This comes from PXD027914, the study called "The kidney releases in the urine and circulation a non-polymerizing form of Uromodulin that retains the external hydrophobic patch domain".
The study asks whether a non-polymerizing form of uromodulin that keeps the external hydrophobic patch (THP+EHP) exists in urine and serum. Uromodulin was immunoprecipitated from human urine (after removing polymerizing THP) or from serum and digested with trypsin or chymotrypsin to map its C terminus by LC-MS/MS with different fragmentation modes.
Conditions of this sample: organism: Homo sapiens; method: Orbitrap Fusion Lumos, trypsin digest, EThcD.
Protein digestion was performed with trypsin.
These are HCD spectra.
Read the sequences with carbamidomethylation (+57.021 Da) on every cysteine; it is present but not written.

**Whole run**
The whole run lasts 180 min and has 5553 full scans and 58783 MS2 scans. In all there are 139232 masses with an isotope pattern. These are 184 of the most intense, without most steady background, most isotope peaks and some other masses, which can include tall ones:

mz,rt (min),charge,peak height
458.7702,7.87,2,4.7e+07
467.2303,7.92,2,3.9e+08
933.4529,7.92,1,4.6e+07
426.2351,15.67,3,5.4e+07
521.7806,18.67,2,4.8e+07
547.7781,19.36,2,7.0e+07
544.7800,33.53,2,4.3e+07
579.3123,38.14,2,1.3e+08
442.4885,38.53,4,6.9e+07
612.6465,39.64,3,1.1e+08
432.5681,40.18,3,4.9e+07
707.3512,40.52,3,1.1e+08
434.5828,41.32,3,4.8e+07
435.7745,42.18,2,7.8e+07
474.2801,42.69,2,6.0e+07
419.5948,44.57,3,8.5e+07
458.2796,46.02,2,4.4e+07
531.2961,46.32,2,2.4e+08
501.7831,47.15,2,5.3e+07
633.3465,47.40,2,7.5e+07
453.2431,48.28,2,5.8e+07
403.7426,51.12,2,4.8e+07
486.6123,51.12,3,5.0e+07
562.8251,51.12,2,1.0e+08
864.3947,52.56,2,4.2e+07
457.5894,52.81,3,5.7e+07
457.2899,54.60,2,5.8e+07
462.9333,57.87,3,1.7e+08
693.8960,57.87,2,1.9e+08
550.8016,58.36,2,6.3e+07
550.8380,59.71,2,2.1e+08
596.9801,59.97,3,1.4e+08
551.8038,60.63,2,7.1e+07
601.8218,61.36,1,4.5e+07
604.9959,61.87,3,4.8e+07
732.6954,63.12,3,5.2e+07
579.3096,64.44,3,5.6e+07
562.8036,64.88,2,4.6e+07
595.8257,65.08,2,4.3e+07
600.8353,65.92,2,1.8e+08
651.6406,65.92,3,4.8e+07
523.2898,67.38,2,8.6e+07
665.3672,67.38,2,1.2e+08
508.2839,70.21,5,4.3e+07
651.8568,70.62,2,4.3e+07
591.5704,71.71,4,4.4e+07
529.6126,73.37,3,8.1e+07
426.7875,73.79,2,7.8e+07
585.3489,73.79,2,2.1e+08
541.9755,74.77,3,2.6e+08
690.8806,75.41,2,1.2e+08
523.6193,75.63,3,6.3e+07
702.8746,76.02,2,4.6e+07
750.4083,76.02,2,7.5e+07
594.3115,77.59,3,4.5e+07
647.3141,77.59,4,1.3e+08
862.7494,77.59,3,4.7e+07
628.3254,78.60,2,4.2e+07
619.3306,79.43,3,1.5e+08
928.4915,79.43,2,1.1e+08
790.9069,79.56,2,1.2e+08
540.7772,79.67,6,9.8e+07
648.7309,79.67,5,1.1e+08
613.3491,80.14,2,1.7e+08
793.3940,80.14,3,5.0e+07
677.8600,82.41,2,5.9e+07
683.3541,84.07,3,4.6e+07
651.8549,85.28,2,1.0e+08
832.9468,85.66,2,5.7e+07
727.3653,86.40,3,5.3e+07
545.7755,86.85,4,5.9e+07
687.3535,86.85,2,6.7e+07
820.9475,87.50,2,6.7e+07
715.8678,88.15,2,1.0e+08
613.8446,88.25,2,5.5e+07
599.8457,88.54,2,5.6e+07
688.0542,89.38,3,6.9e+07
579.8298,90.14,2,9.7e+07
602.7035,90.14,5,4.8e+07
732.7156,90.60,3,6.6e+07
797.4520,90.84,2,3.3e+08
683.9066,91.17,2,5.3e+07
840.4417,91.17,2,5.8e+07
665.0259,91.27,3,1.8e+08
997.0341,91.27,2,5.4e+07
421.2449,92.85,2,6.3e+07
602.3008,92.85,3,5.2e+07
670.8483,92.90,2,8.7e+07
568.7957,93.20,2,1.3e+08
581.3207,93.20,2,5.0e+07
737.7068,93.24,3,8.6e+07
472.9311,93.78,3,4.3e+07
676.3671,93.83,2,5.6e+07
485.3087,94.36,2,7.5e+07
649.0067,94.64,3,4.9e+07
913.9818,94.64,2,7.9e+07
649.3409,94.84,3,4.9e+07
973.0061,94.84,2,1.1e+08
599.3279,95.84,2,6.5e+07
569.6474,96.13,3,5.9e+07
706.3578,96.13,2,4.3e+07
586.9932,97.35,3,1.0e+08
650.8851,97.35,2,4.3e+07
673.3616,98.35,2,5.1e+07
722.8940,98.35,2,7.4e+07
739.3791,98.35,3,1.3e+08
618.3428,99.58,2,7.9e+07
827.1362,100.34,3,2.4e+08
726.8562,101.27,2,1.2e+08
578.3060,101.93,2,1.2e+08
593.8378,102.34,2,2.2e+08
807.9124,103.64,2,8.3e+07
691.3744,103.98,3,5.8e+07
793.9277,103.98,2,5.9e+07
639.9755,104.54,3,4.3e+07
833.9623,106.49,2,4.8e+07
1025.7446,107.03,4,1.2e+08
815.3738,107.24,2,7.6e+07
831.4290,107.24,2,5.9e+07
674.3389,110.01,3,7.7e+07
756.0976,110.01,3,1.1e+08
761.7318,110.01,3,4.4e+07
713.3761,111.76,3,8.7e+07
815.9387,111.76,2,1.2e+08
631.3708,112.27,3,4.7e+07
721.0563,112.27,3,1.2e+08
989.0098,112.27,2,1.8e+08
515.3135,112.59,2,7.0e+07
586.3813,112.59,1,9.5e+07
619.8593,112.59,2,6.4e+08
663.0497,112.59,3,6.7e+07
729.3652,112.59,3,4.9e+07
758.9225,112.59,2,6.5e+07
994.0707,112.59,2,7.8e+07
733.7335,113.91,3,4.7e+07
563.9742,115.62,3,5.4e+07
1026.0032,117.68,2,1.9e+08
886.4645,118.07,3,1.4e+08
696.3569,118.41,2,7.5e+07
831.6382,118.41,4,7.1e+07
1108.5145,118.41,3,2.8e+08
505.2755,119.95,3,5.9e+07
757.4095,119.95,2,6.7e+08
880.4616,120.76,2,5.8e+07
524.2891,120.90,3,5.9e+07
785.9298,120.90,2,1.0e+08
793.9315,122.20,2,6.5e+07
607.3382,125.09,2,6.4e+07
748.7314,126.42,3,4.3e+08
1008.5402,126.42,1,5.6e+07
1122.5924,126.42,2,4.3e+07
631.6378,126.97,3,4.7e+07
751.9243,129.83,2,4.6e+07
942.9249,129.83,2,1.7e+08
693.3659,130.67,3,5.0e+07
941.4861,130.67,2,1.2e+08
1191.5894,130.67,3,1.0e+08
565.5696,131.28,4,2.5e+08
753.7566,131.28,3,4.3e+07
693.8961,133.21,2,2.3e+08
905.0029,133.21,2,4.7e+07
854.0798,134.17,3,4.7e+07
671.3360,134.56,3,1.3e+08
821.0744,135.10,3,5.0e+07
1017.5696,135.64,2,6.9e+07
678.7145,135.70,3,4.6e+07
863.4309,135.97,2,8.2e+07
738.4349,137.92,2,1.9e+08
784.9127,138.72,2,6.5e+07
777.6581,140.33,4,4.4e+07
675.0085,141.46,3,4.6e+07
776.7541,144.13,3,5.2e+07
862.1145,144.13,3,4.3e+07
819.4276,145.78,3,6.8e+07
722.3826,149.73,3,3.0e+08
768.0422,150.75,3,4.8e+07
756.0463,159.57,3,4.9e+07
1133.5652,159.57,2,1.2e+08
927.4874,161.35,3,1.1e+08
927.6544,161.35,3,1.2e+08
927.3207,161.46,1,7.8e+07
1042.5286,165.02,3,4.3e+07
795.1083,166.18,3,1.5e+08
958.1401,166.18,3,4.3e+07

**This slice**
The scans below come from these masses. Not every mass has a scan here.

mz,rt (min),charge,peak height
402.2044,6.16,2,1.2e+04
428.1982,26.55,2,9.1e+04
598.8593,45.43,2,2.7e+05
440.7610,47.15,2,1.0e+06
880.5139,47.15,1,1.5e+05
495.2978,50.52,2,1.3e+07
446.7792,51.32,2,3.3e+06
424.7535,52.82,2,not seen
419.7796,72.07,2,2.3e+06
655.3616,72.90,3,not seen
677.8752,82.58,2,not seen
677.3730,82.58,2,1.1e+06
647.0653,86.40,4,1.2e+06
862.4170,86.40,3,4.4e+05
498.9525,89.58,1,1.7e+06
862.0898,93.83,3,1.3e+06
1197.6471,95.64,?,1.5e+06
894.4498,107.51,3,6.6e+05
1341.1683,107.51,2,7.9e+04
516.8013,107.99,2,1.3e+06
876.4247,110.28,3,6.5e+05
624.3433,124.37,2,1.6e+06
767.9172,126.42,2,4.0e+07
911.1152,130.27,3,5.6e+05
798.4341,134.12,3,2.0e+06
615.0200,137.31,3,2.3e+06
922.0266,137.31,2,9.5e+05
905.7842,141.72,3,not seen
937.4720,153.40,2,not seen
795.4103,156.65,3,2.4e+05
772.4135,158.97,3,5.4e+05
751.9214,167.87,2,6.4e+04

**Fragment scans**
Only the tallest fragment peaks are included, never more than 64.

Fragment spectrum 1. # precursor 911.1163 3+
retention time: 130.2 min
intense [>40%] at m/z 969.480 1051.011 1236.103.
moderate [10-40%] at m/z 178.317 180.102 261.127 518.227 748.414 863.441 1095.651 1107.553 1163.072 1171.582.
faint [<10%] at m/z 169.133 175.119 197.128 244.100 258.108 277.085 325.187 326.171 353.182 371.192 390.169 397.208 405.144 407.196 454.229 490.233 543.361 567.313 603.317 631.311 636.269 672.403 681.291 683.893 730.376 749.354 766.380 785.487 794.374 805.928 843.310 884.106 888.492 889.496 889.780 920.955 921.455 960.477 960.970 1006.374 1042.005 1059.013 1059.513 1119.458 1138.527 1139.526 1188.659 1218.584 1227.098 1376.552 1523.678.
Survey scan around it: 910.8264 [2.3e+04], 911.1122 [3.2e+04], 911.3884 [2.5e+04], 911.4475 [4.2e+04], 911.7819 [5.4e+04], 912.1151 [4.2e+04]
Peak identities: 175.119: y1, 543.361: y5, 672.403: y6, 785.487: y7, 1095.651: y10, 683.893: y12 2+, 748.414: y13 2+, 805.928: y14 2+, 863.441: y15 2+, 920.955: y16 2+, 969.480: y17 2+, 1051.011: y18 2+, 1107.553: y19 2+, 1171.582: y20 2+, 1236.103: y21 2+, 261.127: b2, 390.169: b3, 518.227: b4, 631.311: b5, 794.374: b6, 960.477: y17-H2O 2+, 960.970: y17-NH3 2+, 1042.005: y18-H2O 2+, 1163.072: y20-NH3 2+, 1227.098: y21-H2O 2+, 197.128: b2-CH4SO, 326.171: b3-CH4SO, 454.229: b4-CH4SO, 567.313: b5-CH4SO, 730.376: b6-CH4SO, 490.233: a4, 603.317: a5, 766.380: a6, 889.780: prec-CH4SO 3+, 258.108: internal EQ, 277.085: internal M(ox)E, 353.182: internal EQL-H2O, 371.192: internal EQL, 405.144: internal M(ox)EQ, 921.455: y16 2+ iso1
Peptide call: LM(ox)EQLYPDDDERDPNVIEVLVGR - 0.99

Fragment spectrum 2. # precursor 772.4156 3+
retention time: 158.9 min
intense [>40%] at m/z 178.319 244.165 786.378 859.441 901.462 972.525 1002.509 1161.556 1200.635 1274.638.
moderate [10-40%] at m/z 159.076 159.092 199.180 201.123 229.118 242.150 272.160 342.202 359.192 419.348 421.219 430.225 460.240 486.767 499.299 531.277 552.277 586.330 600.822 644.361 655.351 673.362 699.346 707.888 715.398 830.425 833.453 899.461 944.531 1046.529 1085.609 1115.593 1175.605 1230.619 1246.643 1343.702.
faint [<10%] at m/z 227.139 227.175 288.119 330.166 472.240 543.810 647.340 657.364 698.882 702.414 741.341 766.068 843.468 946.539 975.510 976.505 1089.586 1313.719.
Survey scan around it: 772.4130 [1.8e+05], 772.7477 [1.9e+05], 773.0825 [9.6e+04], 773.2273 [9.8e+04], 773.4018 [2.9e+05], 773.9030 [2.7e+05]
Peak identities: 244.165: y2, 359.192: y3, 460.240: y4, 531.277: y5, 644.361: y6, 715.398: y7, 830.425: y8, 901.462: y9, 1002.509: y10, 1115.593: y11, 1230.619: y12, 1343.702: y13, 499.299: b5, 586.330: b6, 673.362: b7, 859.441: b8, 430.225: b8 2+, 972.525: b9, 486.767: b9 2+, 1085.609: b10, 1200.635: b11, 600.822: b11 2+, 1313.719: b12, 657.364: b12 2+, 707.888: b13 2+, 227.139: y2-NH3, 655.351: b7-H2O, 421.219: b8-H2O 2+, 698.882: b13-H2O 2+, 944.531: a9, 199.180: internal LL-CO, 201.123: internal LD-CO, 227.175: internal LL, 229.118: internal LD, 288.119: internal TAD, 330.166: internal DLT, 342.202: internal LLD, 159.092: immonium W
Peptide call: RGSVVSSWLLDLTADALATDPK - 0.99
Looks chimeric with: SALIDFLSFGSFNK, 2+, precursor 773.40. Ions: 159.076: b2, 272.160: b3, 552.277: y5, 647.340: b6, 699.346: y6, 786.378: y7, 899.461: y8, 1046.529: y9, 1161.556: y10, 1274.638: y11

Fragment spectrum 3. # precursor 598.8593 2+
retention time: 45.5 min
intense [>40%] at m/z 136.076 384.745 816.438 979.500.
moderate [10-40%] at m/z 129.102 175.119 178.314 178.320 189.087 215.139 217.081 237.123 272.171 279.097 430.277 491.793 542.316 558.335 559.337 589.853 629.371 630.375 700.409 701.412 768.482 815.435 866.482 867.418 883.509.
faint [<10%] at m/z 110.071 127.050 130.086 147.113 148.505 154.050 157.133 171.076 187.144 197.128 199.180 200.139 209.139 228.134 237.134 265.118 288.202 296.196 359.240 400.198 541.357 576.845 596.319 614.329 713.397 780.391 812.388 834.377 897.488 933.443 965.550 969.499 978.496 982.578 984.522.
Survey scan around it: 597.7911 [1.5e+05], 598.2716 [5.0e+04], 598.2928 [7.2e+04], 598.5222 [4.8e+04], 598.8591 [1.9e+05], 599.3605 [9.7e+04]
Peak identities: 175.119: y1, 272.171: y2, 541.357: y4, 768.482: y7, 384.745: y7 2+, 883.509: y8, 982.578: y9, 491.793: y9 2+, 542.316: y10 2+, 215.139: b2, 866.482: y8-NH3, 965.550: y9-NH3, 197.128: b2-H2O, 296.196: b3-H2O, 187.144: a2, 589.853: prec-H2O 2+, 228.134: internal GAV
Peptide call: LTVDGAVIRPR - 0.75 or LTVDGAVLRPR - 0.25
Leucine and isoleucine cannot be told apart here.
Looks chimeric with: SEYDAAQAALR, 2+, precursor 597.79. Ions: 217.081: b2, 288.202: y2, 359.240: y3, 430.277: y4, 558.335: y5, 629.371: y6, 700.409: y7, 815.435: y8, 978.496: y9

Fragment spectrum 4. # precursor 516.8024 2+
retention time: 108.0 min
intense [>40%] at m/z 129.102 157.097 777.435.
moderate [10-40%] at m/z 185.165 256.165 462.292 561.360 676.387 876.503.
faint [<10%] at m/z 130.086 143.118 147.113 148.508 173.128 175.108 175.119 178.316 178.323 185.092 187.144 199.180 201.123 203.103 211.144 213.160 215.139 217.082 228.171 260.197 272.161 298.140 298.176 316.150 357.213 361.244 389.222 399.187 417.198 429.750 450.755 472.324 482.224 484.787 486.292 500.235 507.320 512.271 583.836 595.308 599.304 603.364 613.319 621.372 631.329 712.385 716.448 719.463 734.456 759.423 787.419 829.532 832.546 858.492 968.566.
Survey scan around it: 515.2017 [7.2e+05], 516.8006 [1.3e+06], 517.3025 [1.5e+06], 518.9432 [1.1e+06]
Peak identities: 147.113: y1, 260.197: y2, 361.244: y3, 462.292: y4, 561.360: y5, 676.387: y6, 777.435: y7, 389.222: y7 2+, 876.503: y8, 157.097: b1, 256.165: b2, 357.213: b3, 130.086: y1-NH3, 759.423: y7-H2O, 858.492: y8-H2O, 429.750: y8-H2O 2+, 129.102: a1, 228.171: a2, 173.128: internal VT-CO, 175.108: internal TT-CO, 185.092: internal TT-H2O, 187.144: internal TL-CO, 201.123: internal VT, 203.103: internal TT, 215.139: internal TL, 217.082: internal TD, 298.140: internal VTD-H2O, 316.150: internal VTD, 417.198: internal TDVT
Peptide call: (carb)-LVTDVTTLK - 0.85

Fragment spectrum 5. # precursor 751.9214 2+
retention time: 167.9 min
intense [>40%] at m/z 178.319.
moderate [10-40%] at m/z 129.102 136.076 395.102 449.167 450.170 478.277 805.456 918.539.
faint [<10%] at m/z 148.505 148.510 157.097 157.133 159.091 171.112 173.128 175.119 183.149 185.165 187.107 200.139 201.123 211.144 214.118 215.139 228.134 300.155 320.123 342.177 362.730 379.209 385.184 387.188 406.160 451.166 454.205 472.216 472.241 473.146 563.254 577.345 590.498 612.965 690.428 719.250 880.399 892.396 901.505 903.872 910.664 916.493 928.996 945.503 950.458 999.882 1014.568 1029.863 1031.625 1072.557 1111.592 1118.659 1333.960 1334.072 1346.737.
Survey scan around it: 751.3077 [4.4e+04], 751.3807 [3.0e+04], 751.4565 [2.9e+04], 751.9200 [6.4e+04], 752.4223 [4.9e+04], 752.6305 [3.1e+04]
Peak identities: -
Peptide call: no peptide assigned

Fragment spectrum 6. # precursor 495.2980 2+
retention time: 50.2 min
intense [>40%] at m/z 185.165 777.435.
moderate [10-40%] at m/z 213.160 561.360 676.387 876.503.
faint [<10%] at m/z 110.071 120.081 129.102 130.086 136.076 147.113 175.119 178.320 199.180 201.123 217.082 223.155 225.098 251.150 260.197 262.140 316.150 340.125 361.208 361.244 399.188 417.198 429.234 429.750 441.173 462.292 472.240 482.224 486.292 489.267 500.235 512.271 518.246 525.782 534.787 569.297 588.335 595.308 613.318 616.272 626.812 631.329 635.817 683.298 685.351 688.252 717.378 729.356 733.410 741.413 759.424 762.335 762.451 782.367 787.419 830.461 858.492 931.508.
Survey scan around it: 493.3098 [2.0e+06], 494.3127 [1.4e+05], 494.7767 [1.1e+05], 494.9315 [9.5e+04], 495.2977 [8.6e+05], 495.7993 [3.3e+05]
Relative to scan 4, this peptide measures about 43.01 Da lighter. Recurring here: that scan's y1, y2, y3, y4, y5, y6, y7 and y8. Shifted by that mass: scan 4's b2 to 213.160.
Peak identities: 147.113: y1, 260.197: y2, 361.244: y3, 462.292: y4, 561.360: y5, 676.387: y6, 777.435: y7, 876.503: y8, 213.160: b2, 429.234: b4, 129.102: y1-H2O, 130.086: y1-NH3, 759.424: y7-H2O, 858.492: y8-H2O, 429.750: y8-H2O 2+, 185.165: a2, 486.292: prec-H2O 2+, 201.123: internal VT, 217.082: internal TD, 316.150: internal VTD, 417.198: internal TDVT
Peptide call: LVTDVTTLK - 0.99

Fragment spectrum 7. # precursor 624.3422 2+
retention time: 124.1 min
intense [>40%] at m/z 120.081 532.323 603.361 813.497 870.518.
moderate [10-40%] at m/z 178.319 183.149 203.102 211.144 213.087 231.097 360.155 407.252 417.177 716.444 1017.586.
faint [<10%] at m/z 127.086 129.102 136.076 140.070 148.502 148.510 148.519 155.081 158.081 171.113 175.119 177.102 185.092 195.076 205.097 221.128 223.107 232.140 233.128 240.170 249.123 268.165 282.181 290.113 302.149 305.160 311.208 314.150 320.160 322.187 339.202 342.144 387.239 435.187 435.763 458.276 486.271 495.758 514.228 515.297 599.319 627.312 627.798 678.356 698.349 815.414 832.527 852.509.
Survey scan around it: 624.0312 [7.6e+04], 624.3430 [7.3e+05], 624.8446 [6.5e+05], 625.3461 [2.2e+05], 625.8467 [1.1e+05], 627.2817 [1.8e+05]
Peak identities: 175.119: y1, 322.187: y2, 532.323: y4, 603.361: y5, 716.444: y6, 813.497: y7, 407.252: y7 2+, 870.518: y8, 435.763: y8 2+, 1017.586: y9, 231.097: b2, 435.187: b4, 305.160: y2-NH3, 515.297: y4-NH3, 213.087: b2-H2O, 360.155: b3-H2O, 417.177: b4-H2O, 514.228: b5-H2O, 627.312: b6-H2O, 698.349: b7-H2O, 203.102: a2, 127.086: internal GP-CO, 155.081: internal GP, 177.102: internal FG-CO, 183.149: internal PL-CO, 205.097: internal FG, 211.144: internal PL, 221.128: internal TF-CO, 249.123: internal TF, 268.165: internal GPL, 282.181: internal PLA, 302.149: internal FGP, 339.202: internal GPLA, 120.081: immonium F
Peptide call: ETFGPLAPLFR - 0.99

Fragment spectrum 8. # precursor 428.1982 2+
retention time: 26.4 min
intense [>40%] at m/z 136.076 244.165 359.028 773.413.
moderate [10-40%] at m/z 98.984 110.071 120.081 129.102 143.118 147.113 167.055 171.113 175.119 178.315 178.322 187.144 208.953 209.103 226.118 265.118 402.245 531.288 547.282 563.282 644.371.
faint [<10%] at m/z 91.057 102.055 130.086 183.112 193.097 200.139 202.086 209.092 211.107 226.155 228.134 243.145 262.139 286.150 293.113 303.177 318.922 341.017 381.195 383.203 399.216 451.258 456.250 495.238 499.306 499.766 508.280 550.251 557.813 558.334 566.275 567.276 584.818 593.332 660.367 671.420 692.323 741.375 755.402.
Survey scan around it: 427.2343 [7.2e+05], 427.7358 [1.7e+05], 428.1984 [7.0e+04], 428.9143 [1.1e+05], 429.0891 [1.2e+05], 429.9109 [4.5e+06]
Peak identities: 147.113: y1, 244.165: y2, 563.282: y5, 692.323: y6, 293.113: b2, 129.102: y1-H2O, 130.086: y1-NH3, 226.155: y2-H2O, 265.118: a2, 102.055: immonium E, 120.081: immonium F, 136.076: immonium Y
Peptide call: YEGFDPK - 0.90

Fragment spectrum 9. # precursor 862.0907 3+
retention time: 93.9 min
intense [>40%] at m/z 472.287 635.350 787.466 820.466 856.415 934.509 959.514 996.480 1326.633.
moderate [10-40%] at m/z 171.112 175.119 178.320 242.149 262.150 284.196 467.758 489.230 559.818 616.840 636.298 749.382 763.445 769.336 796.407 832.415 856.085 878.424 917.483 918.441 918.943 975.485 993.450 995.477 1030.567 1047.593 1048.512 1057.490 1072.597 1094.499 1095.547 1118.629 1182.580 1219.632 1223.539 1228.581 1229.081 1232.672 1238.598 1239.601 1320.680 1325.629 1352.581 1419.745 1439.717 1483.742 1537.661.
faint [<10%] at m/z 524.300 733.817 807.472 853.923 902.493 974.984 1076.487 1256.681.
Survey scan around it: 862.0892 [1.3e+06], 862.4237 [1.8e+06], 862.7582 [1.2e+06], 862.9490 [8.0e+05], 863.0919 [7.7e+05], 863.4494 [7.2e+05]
Peak identities: 175.119: y1, 262.150: y2, 472.287: y4, 635.350: y5, 763.445: y6, 820.466: y7, 934.509: y8, 467.758: y8 2+, 1047.593: y9, 524.300: y9 2+, 1118.629: y10, 559.818: y10 2+, 1232.672: y11, 616.840: y11 2+, 796.407: y14 2+, 853.923: y15 2+, 918.441: y16 2+, 974.984: y17 2+, 1048.512: y18 2+, 1228.581: y22 2+, 489.230: b5, 636.298: b6, 749.382: b7, 878.424: b8, 993.450: b9, 1094.499: b10, 1223.539: b11, 1352.581: b12, 733.817: b13 2+, 1537.661: b14, 769.336: b14 2+, 917.483: y8-NH3, 1030.567: y9-NH3, 1076.487: b10-H2O, 856.085: prec-H2O 3+, 856.415: prec-NH3 3+, 918.943: y16 2+ iso1, 975.485: y17 2+ iso1, 1229.081: y22 2+ iso1
Peptide call: KGSSEFIEDTEENALNGKYPLSR - 0.45 or KGSTDFIEDTEENALNGKYPLSR - 0.40
Different peptides fit this precursor.

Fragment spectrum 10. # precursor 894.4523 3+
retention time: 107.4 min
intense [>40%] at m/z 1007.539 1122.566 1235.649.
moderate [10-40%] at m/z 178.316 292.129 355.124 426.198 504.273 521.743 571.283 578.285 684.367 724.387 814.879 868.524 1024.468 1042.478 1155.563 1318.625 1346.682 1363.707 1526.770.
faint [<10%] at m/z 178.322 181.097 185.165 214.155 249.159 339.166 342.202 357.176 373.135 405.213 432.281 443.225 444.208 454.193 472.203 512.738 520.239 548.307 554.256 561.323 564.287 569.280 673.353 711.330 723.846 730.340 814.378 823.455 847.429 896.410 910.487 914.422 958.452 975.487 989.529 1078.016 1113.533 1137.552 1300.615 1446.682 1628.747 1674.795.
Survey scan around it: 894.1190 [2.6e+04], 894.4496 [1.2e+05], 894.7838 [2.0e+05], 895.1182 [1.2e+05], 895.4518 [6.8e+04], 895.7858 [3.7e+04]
Peak identities: 432.281: y4, 561.323: y5, 724.387: y6, 823.455: y7, 910.487: y8, 1007.539: y9, 504.273: y9 2+, 1122.566: y10, 1235.649: y11, 1363.707: y12, 1526.770: y13, 373.135: b4, 472.203: b5, 914.422: b9, 1042.478: b10, 521.743: b10 2+, 1155.563: b11, 578.285: b11 2+, 1318.625: b12, 1446.682: b13, 723.846: b13 2+, 1674.795: b15, 989.529: y9-H2O, 1346.682: y12-NH3, 673.353: y12-H2O 2+, 355.124: b4-H2O, 454.193: b5-H2O, 711.330: b7-H2O, 896.410: b9-H2O, 1024.468: b10-H2O, 512.738: b10-H2O 2+, 1137.552: b11-H2O, 569.280: b11-H2O 2+, 1300.615: b12-H2O, 444.208: a5, 292.129: internal YQ, 357.176: internal QID, 405.213: internal QLY, 443.225: internal KEGQ, 520.239: internal YQID
Peptide call: EGADVKEGQQLYQIDPSVYEATLK - 0.99

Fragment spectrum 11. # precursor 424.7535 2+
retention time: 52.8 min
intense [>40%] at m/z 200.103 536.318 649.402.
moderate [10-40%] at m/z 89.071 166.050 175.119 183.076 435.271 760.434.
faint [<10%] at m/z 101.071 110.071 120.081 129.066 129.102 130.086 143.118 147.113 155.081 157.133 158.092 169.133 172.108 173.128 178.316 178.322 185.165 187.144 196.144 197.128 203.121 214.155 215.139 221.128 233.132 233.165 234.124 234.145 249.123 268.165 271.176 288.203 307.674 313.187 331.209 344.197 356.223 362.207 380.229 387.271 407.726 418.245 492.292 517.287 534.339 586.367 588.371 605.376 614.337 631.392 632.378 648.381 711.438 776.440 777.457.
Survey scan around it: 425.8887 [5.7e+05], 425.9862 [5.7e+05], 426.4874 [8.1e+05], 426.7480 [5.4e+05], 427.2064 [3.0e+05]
Peak identities: 175.119: y1, 288.203: y2, 435.271: y3, 536.318: y4, 649.402: y5, 777.457: y6, 200.103: b2, 313.187: b3, 158.092: y1-NH3, 271.176: y2-NH3, 418.245: y3-NH3, 631.392: y5-H2O, 632.378: y5-NH3, 760.434: y6-NH3, 380.229: y6-H2O 2+, 183.076: b2-NH3, 172.108: a2, 187.144: internal IT-CO, 197.128: internal IT-H2O, 215.139: internal IT, 221.128: internal TF-CO, 249.123: internal TF, 344.197: internal ITF-H2O, 362.207: internal ITF, 101.071: immonium Q, 120.081: immonium F
Peptide call: AQITFLR - 0.85 or AQLTFLR - 0.15
Leucine and isoleucine cannot be told apart here.

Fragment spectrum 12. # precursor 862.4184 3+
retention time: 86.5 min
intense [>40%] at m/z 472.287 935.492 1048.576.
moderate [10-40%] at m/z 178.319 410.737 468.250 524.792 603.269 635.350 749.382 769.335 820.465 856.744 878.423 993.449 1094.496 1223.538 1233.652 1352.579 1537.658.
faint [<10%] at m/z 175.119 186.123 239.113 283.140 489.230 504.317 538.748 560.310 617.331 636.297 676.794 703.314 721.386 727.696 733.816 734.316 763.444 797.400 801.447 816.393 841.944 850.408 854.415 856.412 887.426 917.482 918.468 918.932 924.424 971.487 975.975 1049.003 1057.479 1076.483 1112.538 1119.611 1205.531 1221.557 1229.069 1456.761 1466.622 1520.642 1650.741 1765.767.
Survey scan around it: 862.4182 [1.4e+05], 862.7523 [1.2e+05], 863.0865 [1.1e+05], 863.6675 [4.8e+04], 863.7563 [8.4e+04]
Peak identities: 175.119: y1, 472.287: y4, 635.350: y5, 763.444: y6, 820.465: y7, 410.737: y7 2+, 935.492: y8, 468.250: y8 2+, 1048.576: y9, 524.792: y9 2+, 1119.611: y10, 560.310: y10 2+, 1233.652: y11, 617.331: y11 2+, 854.415: y15 2+, 918.932: y16 2+, 1049.003: y18 2+, 1229.069: y22 2+, 186.123: b2, 489.230: b5, 636.297: b6, 749.382: b7, 878.423: b8, 993.449: b9, 1094.496: b10, 1223.538: b11, 1352.579: b12, 676.794: b12 2+, 1466.622: b13, 733.816: b13 2+, 1537.658: b14, 769.335: b14 2+, 1650.741: b15, 1765.767: b16, 1057.479: b19 2+, 917.482: y8-H2O, 918.468: y8-NH3, 1076.483: b10-H2O, 538.748: b10-H2O 2+, 1205.531: b11-H2O, 603.269: b11-H2O 2+, 1520.642: b14-NH3, 721.386: a7, 856.412: prec-H2O 3+, 856.744: prec-NH3 3+, 734.316: b13 2+ iso1
Peptide call: KGSTDFIEDTEENALN(deam)GKYPLSR - 0.99

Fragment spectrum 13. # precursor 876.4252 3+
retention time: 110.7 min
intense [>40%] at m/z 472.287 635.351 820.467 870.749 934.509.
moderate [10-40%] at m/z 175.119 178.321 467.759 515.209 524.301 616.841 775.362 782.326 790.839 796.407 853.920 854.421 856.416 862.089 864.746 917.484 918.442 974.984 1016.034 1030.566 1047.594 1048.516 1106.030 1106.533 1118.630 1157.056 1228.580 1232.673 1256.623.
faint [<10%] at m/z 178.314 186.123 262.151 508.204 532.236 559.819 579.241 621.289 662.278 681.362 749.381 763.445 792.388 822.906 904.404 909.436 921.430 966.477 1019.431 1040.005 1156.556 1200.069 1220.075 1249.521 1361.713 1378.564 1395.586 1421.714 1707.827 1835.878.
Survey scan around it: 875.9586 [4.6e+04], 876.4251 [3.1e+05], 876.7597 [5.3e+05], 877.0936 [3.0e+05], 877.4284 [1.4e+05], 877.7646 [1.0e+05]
Relative to scan 12, this peptide measures about 42.02 Da heavier. Recurring here: that scan's y1, y4, y5, y6 and y7.
Peak identities: 175.119: y1, 262.151: y2, 472.287: y4, 635.351: y5, 763.445: y6, 820.467: y7, 934.509: y8, 467.759: y8 2+, 1047.594: y9, 524.301: y9 2+, 1118.630: y10, 559.819: y10 2+, 1232.673: y11, 616.841: y11 2+, 1361.713: y12, 681.362: y12 2+, 796.407: y14 2+, 853.920: y15 2+, 1835.878: y16, 918.442: y16 2+, 974.984: y17 2+, 1048.516: y18 2+, 1106.030: y19 2+, 1156.556: y20 2+, 1200.069: y21 2+, 1228.580: y22 2+, 532.236: b5, 792.388: b7, 921.430: b8, 1395.586: b12, 790.839: b14 2+, 904.404: b16 2+, 917.484: y8-NH3, 1030.566: y9-NH3, 909.436: y16-H2O 2+, 966.477: y17-NH3 2+, 1040.005: y18-NH3 2+, 1220.075: y22-NH3 2+, 515.209: b5-NH3, 662.278: b6-NH3, 775.362: b7-NH3, 1019.431: b9-NH3, 1249.521: b11-NH3, 1378.564: b12-NH3, 782.326: b14-NH3 2+, 870.749: prec-NH3 3+, 186.123: internal GK, 854.421: y15 2+ iso1, 1106.533: y19 2+ iso1, 1157.056: y20 2+ iso1
Peptide call: (carb)-KGSTDFIEDTEENALNGKYPLSR - 0.90

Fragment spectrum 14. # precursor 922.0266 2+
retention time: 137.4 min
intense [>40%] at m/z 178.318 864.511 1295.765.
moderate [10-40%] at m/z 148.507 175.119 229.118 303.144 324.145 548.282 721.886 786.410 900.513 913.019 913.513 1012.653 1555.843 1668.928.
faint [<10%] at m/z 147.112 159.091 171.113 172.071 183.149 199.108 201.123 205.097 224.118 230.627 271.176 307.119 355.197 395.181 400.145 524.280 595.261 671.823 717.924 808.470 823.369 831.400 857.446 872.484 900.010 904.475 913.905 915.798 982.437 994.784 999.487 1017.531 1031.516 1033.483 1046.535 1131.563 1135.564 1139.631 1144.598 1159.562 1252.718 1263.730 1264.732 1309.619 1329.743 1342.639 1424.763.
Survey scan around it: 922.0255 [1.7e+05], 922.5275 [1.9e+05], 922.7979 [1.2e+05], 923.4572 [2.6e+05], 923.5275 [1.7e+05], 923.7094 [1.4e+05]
Peak identities: 175.119: y1, 1012.653: y9, 1295.765: y12, 864.511: y15 2+, 229.118: b2, 548.282: b4, 831.400: b7, 1031.516: b9, 1144.598: b10, 721.886: b13 2+, 1555.843: b14, 1668.928: b15, 271.176: y2-NH3, 717.924: y13-NH3 2+, 1424.763: b13-H2O, 201.123: a2, 913.019: prec-H2O 2+, 913.513: prec-NH3 2+
Peptide call: DLYRPGETVLLNALLR - 0.99

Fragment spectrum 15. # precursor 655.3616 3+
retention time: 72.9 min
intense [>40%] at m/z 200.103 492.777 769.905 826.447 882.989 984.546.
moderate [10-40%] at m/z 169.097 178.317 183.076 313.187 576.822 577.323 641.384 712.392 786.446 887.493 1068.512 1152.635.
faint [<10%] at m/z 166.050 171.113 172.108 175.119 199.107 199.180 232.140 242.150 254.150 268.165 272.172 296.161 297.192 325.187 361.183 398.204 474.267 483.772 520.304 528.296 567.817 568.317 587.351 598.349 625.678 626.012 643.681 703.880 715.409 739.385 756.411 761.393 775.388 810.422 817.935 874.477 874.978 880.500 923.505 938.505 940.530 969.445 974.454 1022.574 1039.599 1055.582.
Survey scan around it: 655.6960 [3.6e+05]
Peak identities: 175.119: y1, 272.172: y2, 641.384: y5, 756.411: y6, 940.530: y8, 1039.599: y9, 520.304: y9 2+, 598.349: y11 2+, 712.392: y13 2+, 769.905: y14 2+, 826.447: y15 2+, 882.989: y16 2+, 200.103: b2, 313.187: b3, 739.385: y6-NH3, 810.422: y7-NH3, 923.505: y8-NH3, 1022.574: y9-NH3, 703.880: y13-NH3 2+, 761.393: y14-NH3 2+, 817.935: y15-NH3 2+, 874.477: y16-NH3 2+, 938.505: y17-NH3 2+, 183.076: b2-NH3, 296.161: b3-NH3, 172.108: a2, 242.150: internal QL, 874.978: y16-NH3 2+ iso1
Peptide call: AQLIDNNGVVLADVNRPR - 0.99

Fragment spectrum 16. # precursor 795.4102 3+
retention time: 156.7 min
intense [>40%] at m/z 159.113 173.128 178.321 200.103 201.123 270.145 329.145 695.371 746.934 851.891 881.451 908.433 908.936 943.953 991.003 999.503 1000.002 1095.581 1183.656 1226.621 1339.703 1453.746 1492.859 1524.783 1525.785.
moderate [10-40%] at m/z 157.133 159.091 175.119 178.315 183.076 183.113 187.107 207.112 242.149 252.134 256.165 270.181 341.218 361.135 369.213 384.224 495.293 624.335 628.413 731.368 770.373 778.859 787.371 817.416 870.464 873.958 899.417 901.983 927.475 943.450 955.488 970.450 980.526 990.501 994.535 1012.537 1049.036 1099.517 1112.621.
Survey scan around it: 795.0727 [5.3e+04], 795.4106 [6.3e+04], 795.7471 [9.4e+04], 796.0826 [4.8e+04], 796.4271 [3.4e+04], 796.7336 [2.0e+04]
Peak identities: 495.293: y4, 624.335: y5, 695.371: y6, 881.451: y7, 994.535: y8, 1095.581: y9, 1226.621: y10, 1339.703: y11, 1453.746: y12, 1524.783: y13, 927.475: y16 2+, 999.503: y18 2+, 1049.036: y19 2+, 201.123: b2, 990.501: y18-H2O 2+, 183.113: b2-H2O, 270.145: b3-H2O, 369.213: b4-H2O, 173.128: a2, 361.135: internal GSDT, 159.091: immonium W, 1000.002: y18 2+ iso1, 1525.785: y13 iso1
Peptide call: LSSVGSDTLANLMTLWAEGYKK - 0.99

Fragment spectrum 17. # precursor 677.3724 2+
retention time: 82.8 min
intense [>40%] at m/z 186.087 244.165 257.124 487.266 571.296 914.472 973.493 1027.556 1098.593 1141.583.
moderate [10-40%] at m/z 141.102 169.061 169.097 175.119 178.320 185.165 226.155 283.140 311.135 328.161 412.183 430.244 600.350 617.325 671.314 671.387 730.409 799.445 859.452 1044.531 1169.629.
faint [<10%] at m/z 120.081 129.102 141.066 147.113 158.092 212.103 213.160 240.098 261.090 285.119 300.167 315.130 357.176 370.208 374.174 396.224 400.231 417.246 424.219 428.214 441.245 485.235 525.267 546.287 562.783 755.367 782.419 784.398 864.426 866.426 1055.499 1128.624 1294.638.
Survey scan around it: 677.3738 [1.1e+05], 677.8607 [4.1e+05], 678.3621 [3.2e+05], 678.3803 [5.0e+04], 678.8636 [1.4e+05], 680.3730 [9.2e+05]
Peak identities: 175.119: y1, 417.246: y3, 546.287: y4, 617.325: y5, 730.409: y6, 859.452: y7, 973.493: y8, 1044.531: y9, 1141.583: y10, 571.296: y10 2+, 213.160: b2, 158.092: y1-NH3, 562.783: y10-NH3 2+, 185.165: a2, 283.140: internal PAN, 315.130: internal ANE, 357.176: internal NEL, 396.224: internal LPAN, 412.183: internal PANE, 428.214: internal ANEL, 525.267: internal PANEL
Peptide call: VLPANELAELER - 0.99
Looks chimeric with: ANAALDQAIGWPK, 2+, precursor 677.86. Ions: 147.113: y1, 186.087: b2, 244.165: y2, 257.124: b3, 328.161: b4, 430.244: y3, 441.245: b5, 487.266: y4, 600.350: y5, 671.387: y6, 755.367: b8, 799.445: y7, 914.472: y8, 1027.556: y9, 1098.593: y10, 1169.629: y11

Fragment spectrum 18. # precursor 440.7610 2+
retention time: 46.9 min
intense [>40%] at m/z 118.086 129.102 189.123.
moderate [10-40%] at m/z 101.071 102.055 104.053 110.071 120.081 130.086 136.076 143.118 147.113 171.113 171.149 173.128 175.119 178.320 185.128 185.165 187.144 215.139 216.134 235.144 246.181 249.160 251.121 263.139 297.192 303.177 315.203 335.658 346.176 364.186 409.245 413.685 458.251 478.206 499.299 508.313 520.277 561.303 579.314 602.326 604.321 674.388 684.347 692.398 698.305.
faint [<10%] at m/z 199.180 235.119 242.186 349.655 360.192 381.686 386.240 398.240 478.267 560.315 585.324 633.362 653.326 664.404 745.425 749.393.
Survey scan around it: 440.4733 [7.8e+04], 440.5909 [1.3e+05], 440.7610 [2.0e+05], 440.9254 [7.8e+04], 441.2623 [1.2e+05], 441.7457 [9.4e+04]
Peak identities: 118.086: y1, 189.123: y2, 216.134: b2, 315.203: b3, 478.267: b4, 579.314: b5, 692.398: b6, 171.113: y2-H2O, 297.192: b3-H2O, 561.303: b5-H2O, 674.388: b6-H2O, 745.425: b7-H2O, 664.404: a6, 346.176: internal VYT-H2O, 364.186: internal VYT, 136.076: immonium Y
Peptide call: SKVYTIAV - 0.99

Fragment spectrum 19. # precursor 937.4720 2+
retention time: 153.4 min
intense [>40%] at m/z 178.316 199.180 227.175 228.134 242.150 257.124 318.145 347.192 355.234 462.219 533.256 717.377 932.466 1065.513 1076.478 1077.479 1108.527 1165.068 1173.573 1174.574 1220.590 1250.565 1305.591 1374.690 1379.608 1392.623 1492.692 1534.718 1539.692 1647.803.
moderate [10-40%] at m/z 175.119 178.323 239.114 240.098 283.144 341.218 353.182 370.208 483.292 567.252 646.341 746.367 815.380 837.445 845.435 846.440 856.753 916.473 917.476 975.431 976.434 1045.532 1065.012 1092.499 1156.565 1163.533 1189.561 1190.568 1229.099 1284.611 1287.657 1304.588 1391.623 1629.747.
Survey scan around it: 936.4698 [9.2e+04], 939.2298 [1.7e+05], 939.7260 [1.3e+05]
Peak identities: 175.119: y1, 746.367: y6, 845.435: y7, 916.473: y8, 1173.573: y10, 228.134: b2, 341.218: b3, 917.476: y8 iso1
Peptide call: VQLCSIEQAVDDVLER - 0.90

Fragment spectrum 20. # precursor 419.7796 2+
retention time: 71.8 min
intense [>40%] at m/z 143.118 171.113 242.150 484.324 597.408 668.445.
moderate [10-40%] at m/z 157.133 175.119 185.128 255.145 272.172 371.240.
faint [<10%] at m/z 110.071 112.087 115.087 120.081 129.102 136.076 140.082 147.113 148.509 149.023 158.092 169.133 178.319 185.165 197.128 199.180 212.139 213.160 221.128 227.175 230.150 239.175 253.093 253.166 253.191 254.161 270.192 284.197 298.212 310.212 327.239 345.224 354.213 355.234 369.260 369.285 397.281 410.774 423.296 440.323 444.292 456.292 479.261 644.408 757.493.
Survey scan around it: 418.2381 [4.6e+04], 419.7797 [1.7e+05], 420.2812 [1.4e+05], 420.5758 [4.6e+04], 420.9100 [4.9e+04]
Peak identities: 175.119: y1, 272.172: y2, 371.240: y3, 484.324: y4, 597.408: y5, 668.445: y6, 171.113: b2, 242.150: b3, 355.234: b4, 158.092: y1-NH3, 254.161: y2-H2O, 255.145: y2-NH3, 354.213: y3-NH3, 143.118: a2, 327.239: a4, 410.774: prec-H2O 2+, 157.133: internal LA-CO, 169.133: internal VP-CO, 185.128: internal LA, 185.165: internal LV-CO, 197.128: internal VP, 199.180: internal LL-CO, 213.160: internal LV, 227.175: internal LL, 298.212: internal LAL, 310.212: internal LVP, 397.281: internal ALLV, 423.296: internal LLVP, 112.087: immonium R-NH3
Peptide call: GLALLVPR - 0.99

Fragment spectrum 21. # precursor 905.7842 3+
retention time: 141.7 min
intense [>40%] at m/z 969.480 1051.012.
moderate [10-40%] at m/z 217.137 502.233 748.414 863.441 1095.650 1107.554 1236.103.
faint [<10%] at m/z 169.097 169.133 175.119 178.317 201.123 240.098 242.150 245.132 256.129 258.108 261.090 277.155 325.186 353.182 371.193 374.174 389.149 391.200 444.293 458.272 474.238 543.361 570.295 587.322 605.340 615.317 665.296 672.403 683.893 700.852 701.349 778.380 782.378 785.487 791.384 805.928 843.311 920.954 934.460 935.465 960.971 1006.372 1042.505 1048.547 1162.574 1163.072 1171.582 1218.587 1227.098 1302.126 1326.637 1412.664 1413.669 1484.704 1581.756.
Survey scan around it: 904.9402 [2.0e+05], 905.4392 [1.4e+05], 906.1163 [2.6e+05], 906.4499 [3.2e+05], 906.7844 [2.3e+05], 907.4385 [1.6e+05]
Against scan 1, the neutral mass is about 16.00 Da lighter. The peaks in common include that scan's y14 2+, y15 2+, y16 2+, y17 2+, y18 2+, y19 2+, y20 2+ and y21 2+. Moved by the same mass: that scan's b2 to 245.132, b3 to 374.174, b4 to 502.233, b5 to 615.317, b6 to 778.380.
Peak identities: 175.119: y1, 444.293: y4, 543.361: y5, 672.403: y6, 785.487: y7, 1095.650: y10, 683.893: y12 2+, 748.414: y13 2+, 805.928: y14 2+, 863.441: y15 2+, 920.954: y16 2+, 969.480: y17 2+, 1051.012: y18 2+, 1107.554: y19 2+, 1171.582: y20 2+, 1236.103: y21 2+, 245.132: b2, 374.174: b3, 502.233: b4, 615.317: b5, 778.380: b6, 960.971: y17-NH3 2+, 1042.505: y18-NH3 2+, 1162.574: y20-H2O 2+, 1163.072: y20-NH3 2+, 1227.098: y21-H2O 2+, 217.137: a2, 474.238: a4, 587.322: a5, 240.098: internal EQ-H2O, 242.150: internal QL, 258.108: internal EQ, 261.090: internal ME, 277.155: internal LY, 353.182: internal EQL-H2O, 371.193: internal EQL, 389.149: internal MEQ
Peptide call: LMEQLYPDDDERDPNVIEVLVGR - 0.99

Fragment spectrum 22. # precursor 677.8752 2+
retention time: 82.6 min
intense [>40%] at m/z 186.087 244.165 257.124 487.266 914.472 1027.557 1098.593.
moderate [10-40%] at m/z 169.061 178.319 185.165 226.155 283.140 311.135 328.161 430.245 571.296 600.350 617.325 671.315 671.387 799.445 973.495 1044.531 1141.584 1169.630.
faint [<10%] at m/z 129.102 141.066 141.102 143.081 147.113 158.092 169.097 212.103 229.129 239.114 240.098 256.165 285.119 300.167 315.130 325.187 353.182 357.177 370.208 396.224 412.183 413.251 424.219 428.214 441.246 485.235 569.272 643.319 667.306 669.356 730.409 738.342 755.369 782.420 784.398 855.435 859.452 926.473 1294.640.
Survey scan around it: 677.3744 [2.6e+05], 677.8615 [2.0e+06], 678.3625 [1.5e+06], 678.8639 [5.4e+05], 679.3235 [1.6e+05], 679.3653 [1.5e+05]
Peak identities: 617.325: y5, 730.409: y6, 859.452: y7, 973.495: y8, 1044.531: y9, 1141.584: y10, 571.296: y10 2+, 158.092: y1-NH3, 185.165: a2
Peptide call: VLPANELAELER as its M+1 isotope - 0.90

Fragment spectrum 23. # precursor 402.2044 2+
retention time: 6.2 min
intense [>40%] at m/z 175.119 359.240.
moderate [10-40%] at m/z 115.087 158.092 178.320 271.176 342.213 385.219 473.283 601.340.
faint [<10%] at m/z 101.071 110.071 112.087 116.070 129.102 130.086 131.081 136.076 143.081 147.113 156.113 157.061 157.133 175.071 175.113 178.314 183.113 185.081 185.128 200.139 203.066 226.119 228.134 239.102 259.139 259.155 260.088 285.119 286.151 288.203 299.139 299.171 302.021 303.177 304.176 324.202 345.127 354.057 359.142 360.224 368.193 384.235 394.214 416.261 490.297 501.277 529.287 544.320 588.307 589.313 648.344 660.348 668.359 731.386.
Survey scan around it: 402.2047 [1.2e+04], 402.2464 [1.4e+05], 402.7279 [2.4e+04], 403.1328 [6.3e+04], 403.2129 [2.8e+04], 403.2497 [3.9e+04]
Peak identities: 175.119: y1, 303.177: y2, 416.261: y3, 473.283: y4, 544.320: y5, 601.340: y6, 203.066: b2, 260.088: b3, 158.092: y1-NH3, 286.151: y2-NH3, 175.071: a2, 299.171: internal GLQ, 101.071: immonium Q, 112.087: immonium R-NH3
Peptide call: SDGAGLQR - 0.90

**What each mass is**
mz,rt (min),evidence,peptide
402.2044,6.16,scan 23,SDGAGLQR
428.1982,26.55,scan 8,YEGFDPK
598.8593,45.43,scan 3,LTVDGAVIRPR (I or L uncertain)
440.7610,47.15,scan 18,SKVYTIAV
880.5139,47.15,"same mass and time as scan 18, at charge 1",SKVYTIAV
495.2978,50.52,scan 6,LVTDVTTLK
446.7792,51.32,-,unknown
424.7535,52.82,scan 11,AQITFLR
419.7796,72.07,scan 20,GLALLVPR
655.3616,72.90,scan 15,AQLIDNNGVVLADVNRPR
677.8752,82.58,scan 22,VLPANELAELER as its M+1 isotope
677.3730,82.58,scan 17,VLPANELAELER
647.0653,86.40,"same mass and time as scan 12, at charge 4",KGSTDFIEDTEENALN(deam)GKYPLSR
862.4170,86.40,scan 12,KGSTDFIEDTEENALN(deam)GKYPLSR
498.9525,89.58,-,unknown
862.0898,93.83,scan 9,KGSSEFIEDTEENALNGKYPLSR (only a guess)
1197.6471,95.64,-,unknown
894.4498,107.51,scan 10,EGADVKEGQQLYQIDPSVYEATLK
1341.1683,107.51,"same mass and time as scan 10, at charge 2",EGADVKEGQQLYQIDPSVYEATLK
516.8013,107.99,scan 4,(carb)-LVTDVTTLK
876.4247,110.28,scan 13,(carb)-KGSTDFIEDTEENALNGKYPLSR
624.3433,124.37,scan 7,ETFGPLAPLFR
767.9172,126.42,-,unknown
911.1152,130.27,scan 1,LM(ox)EQLYPDDDERDPNVIEVLVGR
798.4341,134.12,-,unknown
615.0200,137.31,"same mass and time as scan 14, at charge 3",DLYRPGETVLLNALLR
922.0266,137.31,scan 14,DLYRPGETVLLNALLR
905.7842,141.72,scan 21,LMEQLYPDDDERDPNVIEVLVGR
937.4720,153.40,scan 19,VQLCSIEQAVDDVLER
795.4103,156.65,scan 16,LSSVGSDTLANLMTLWAEGYKK
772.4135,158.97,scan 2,RGSVVSSWLLDLTADALATDPK
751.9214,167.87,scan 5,unknown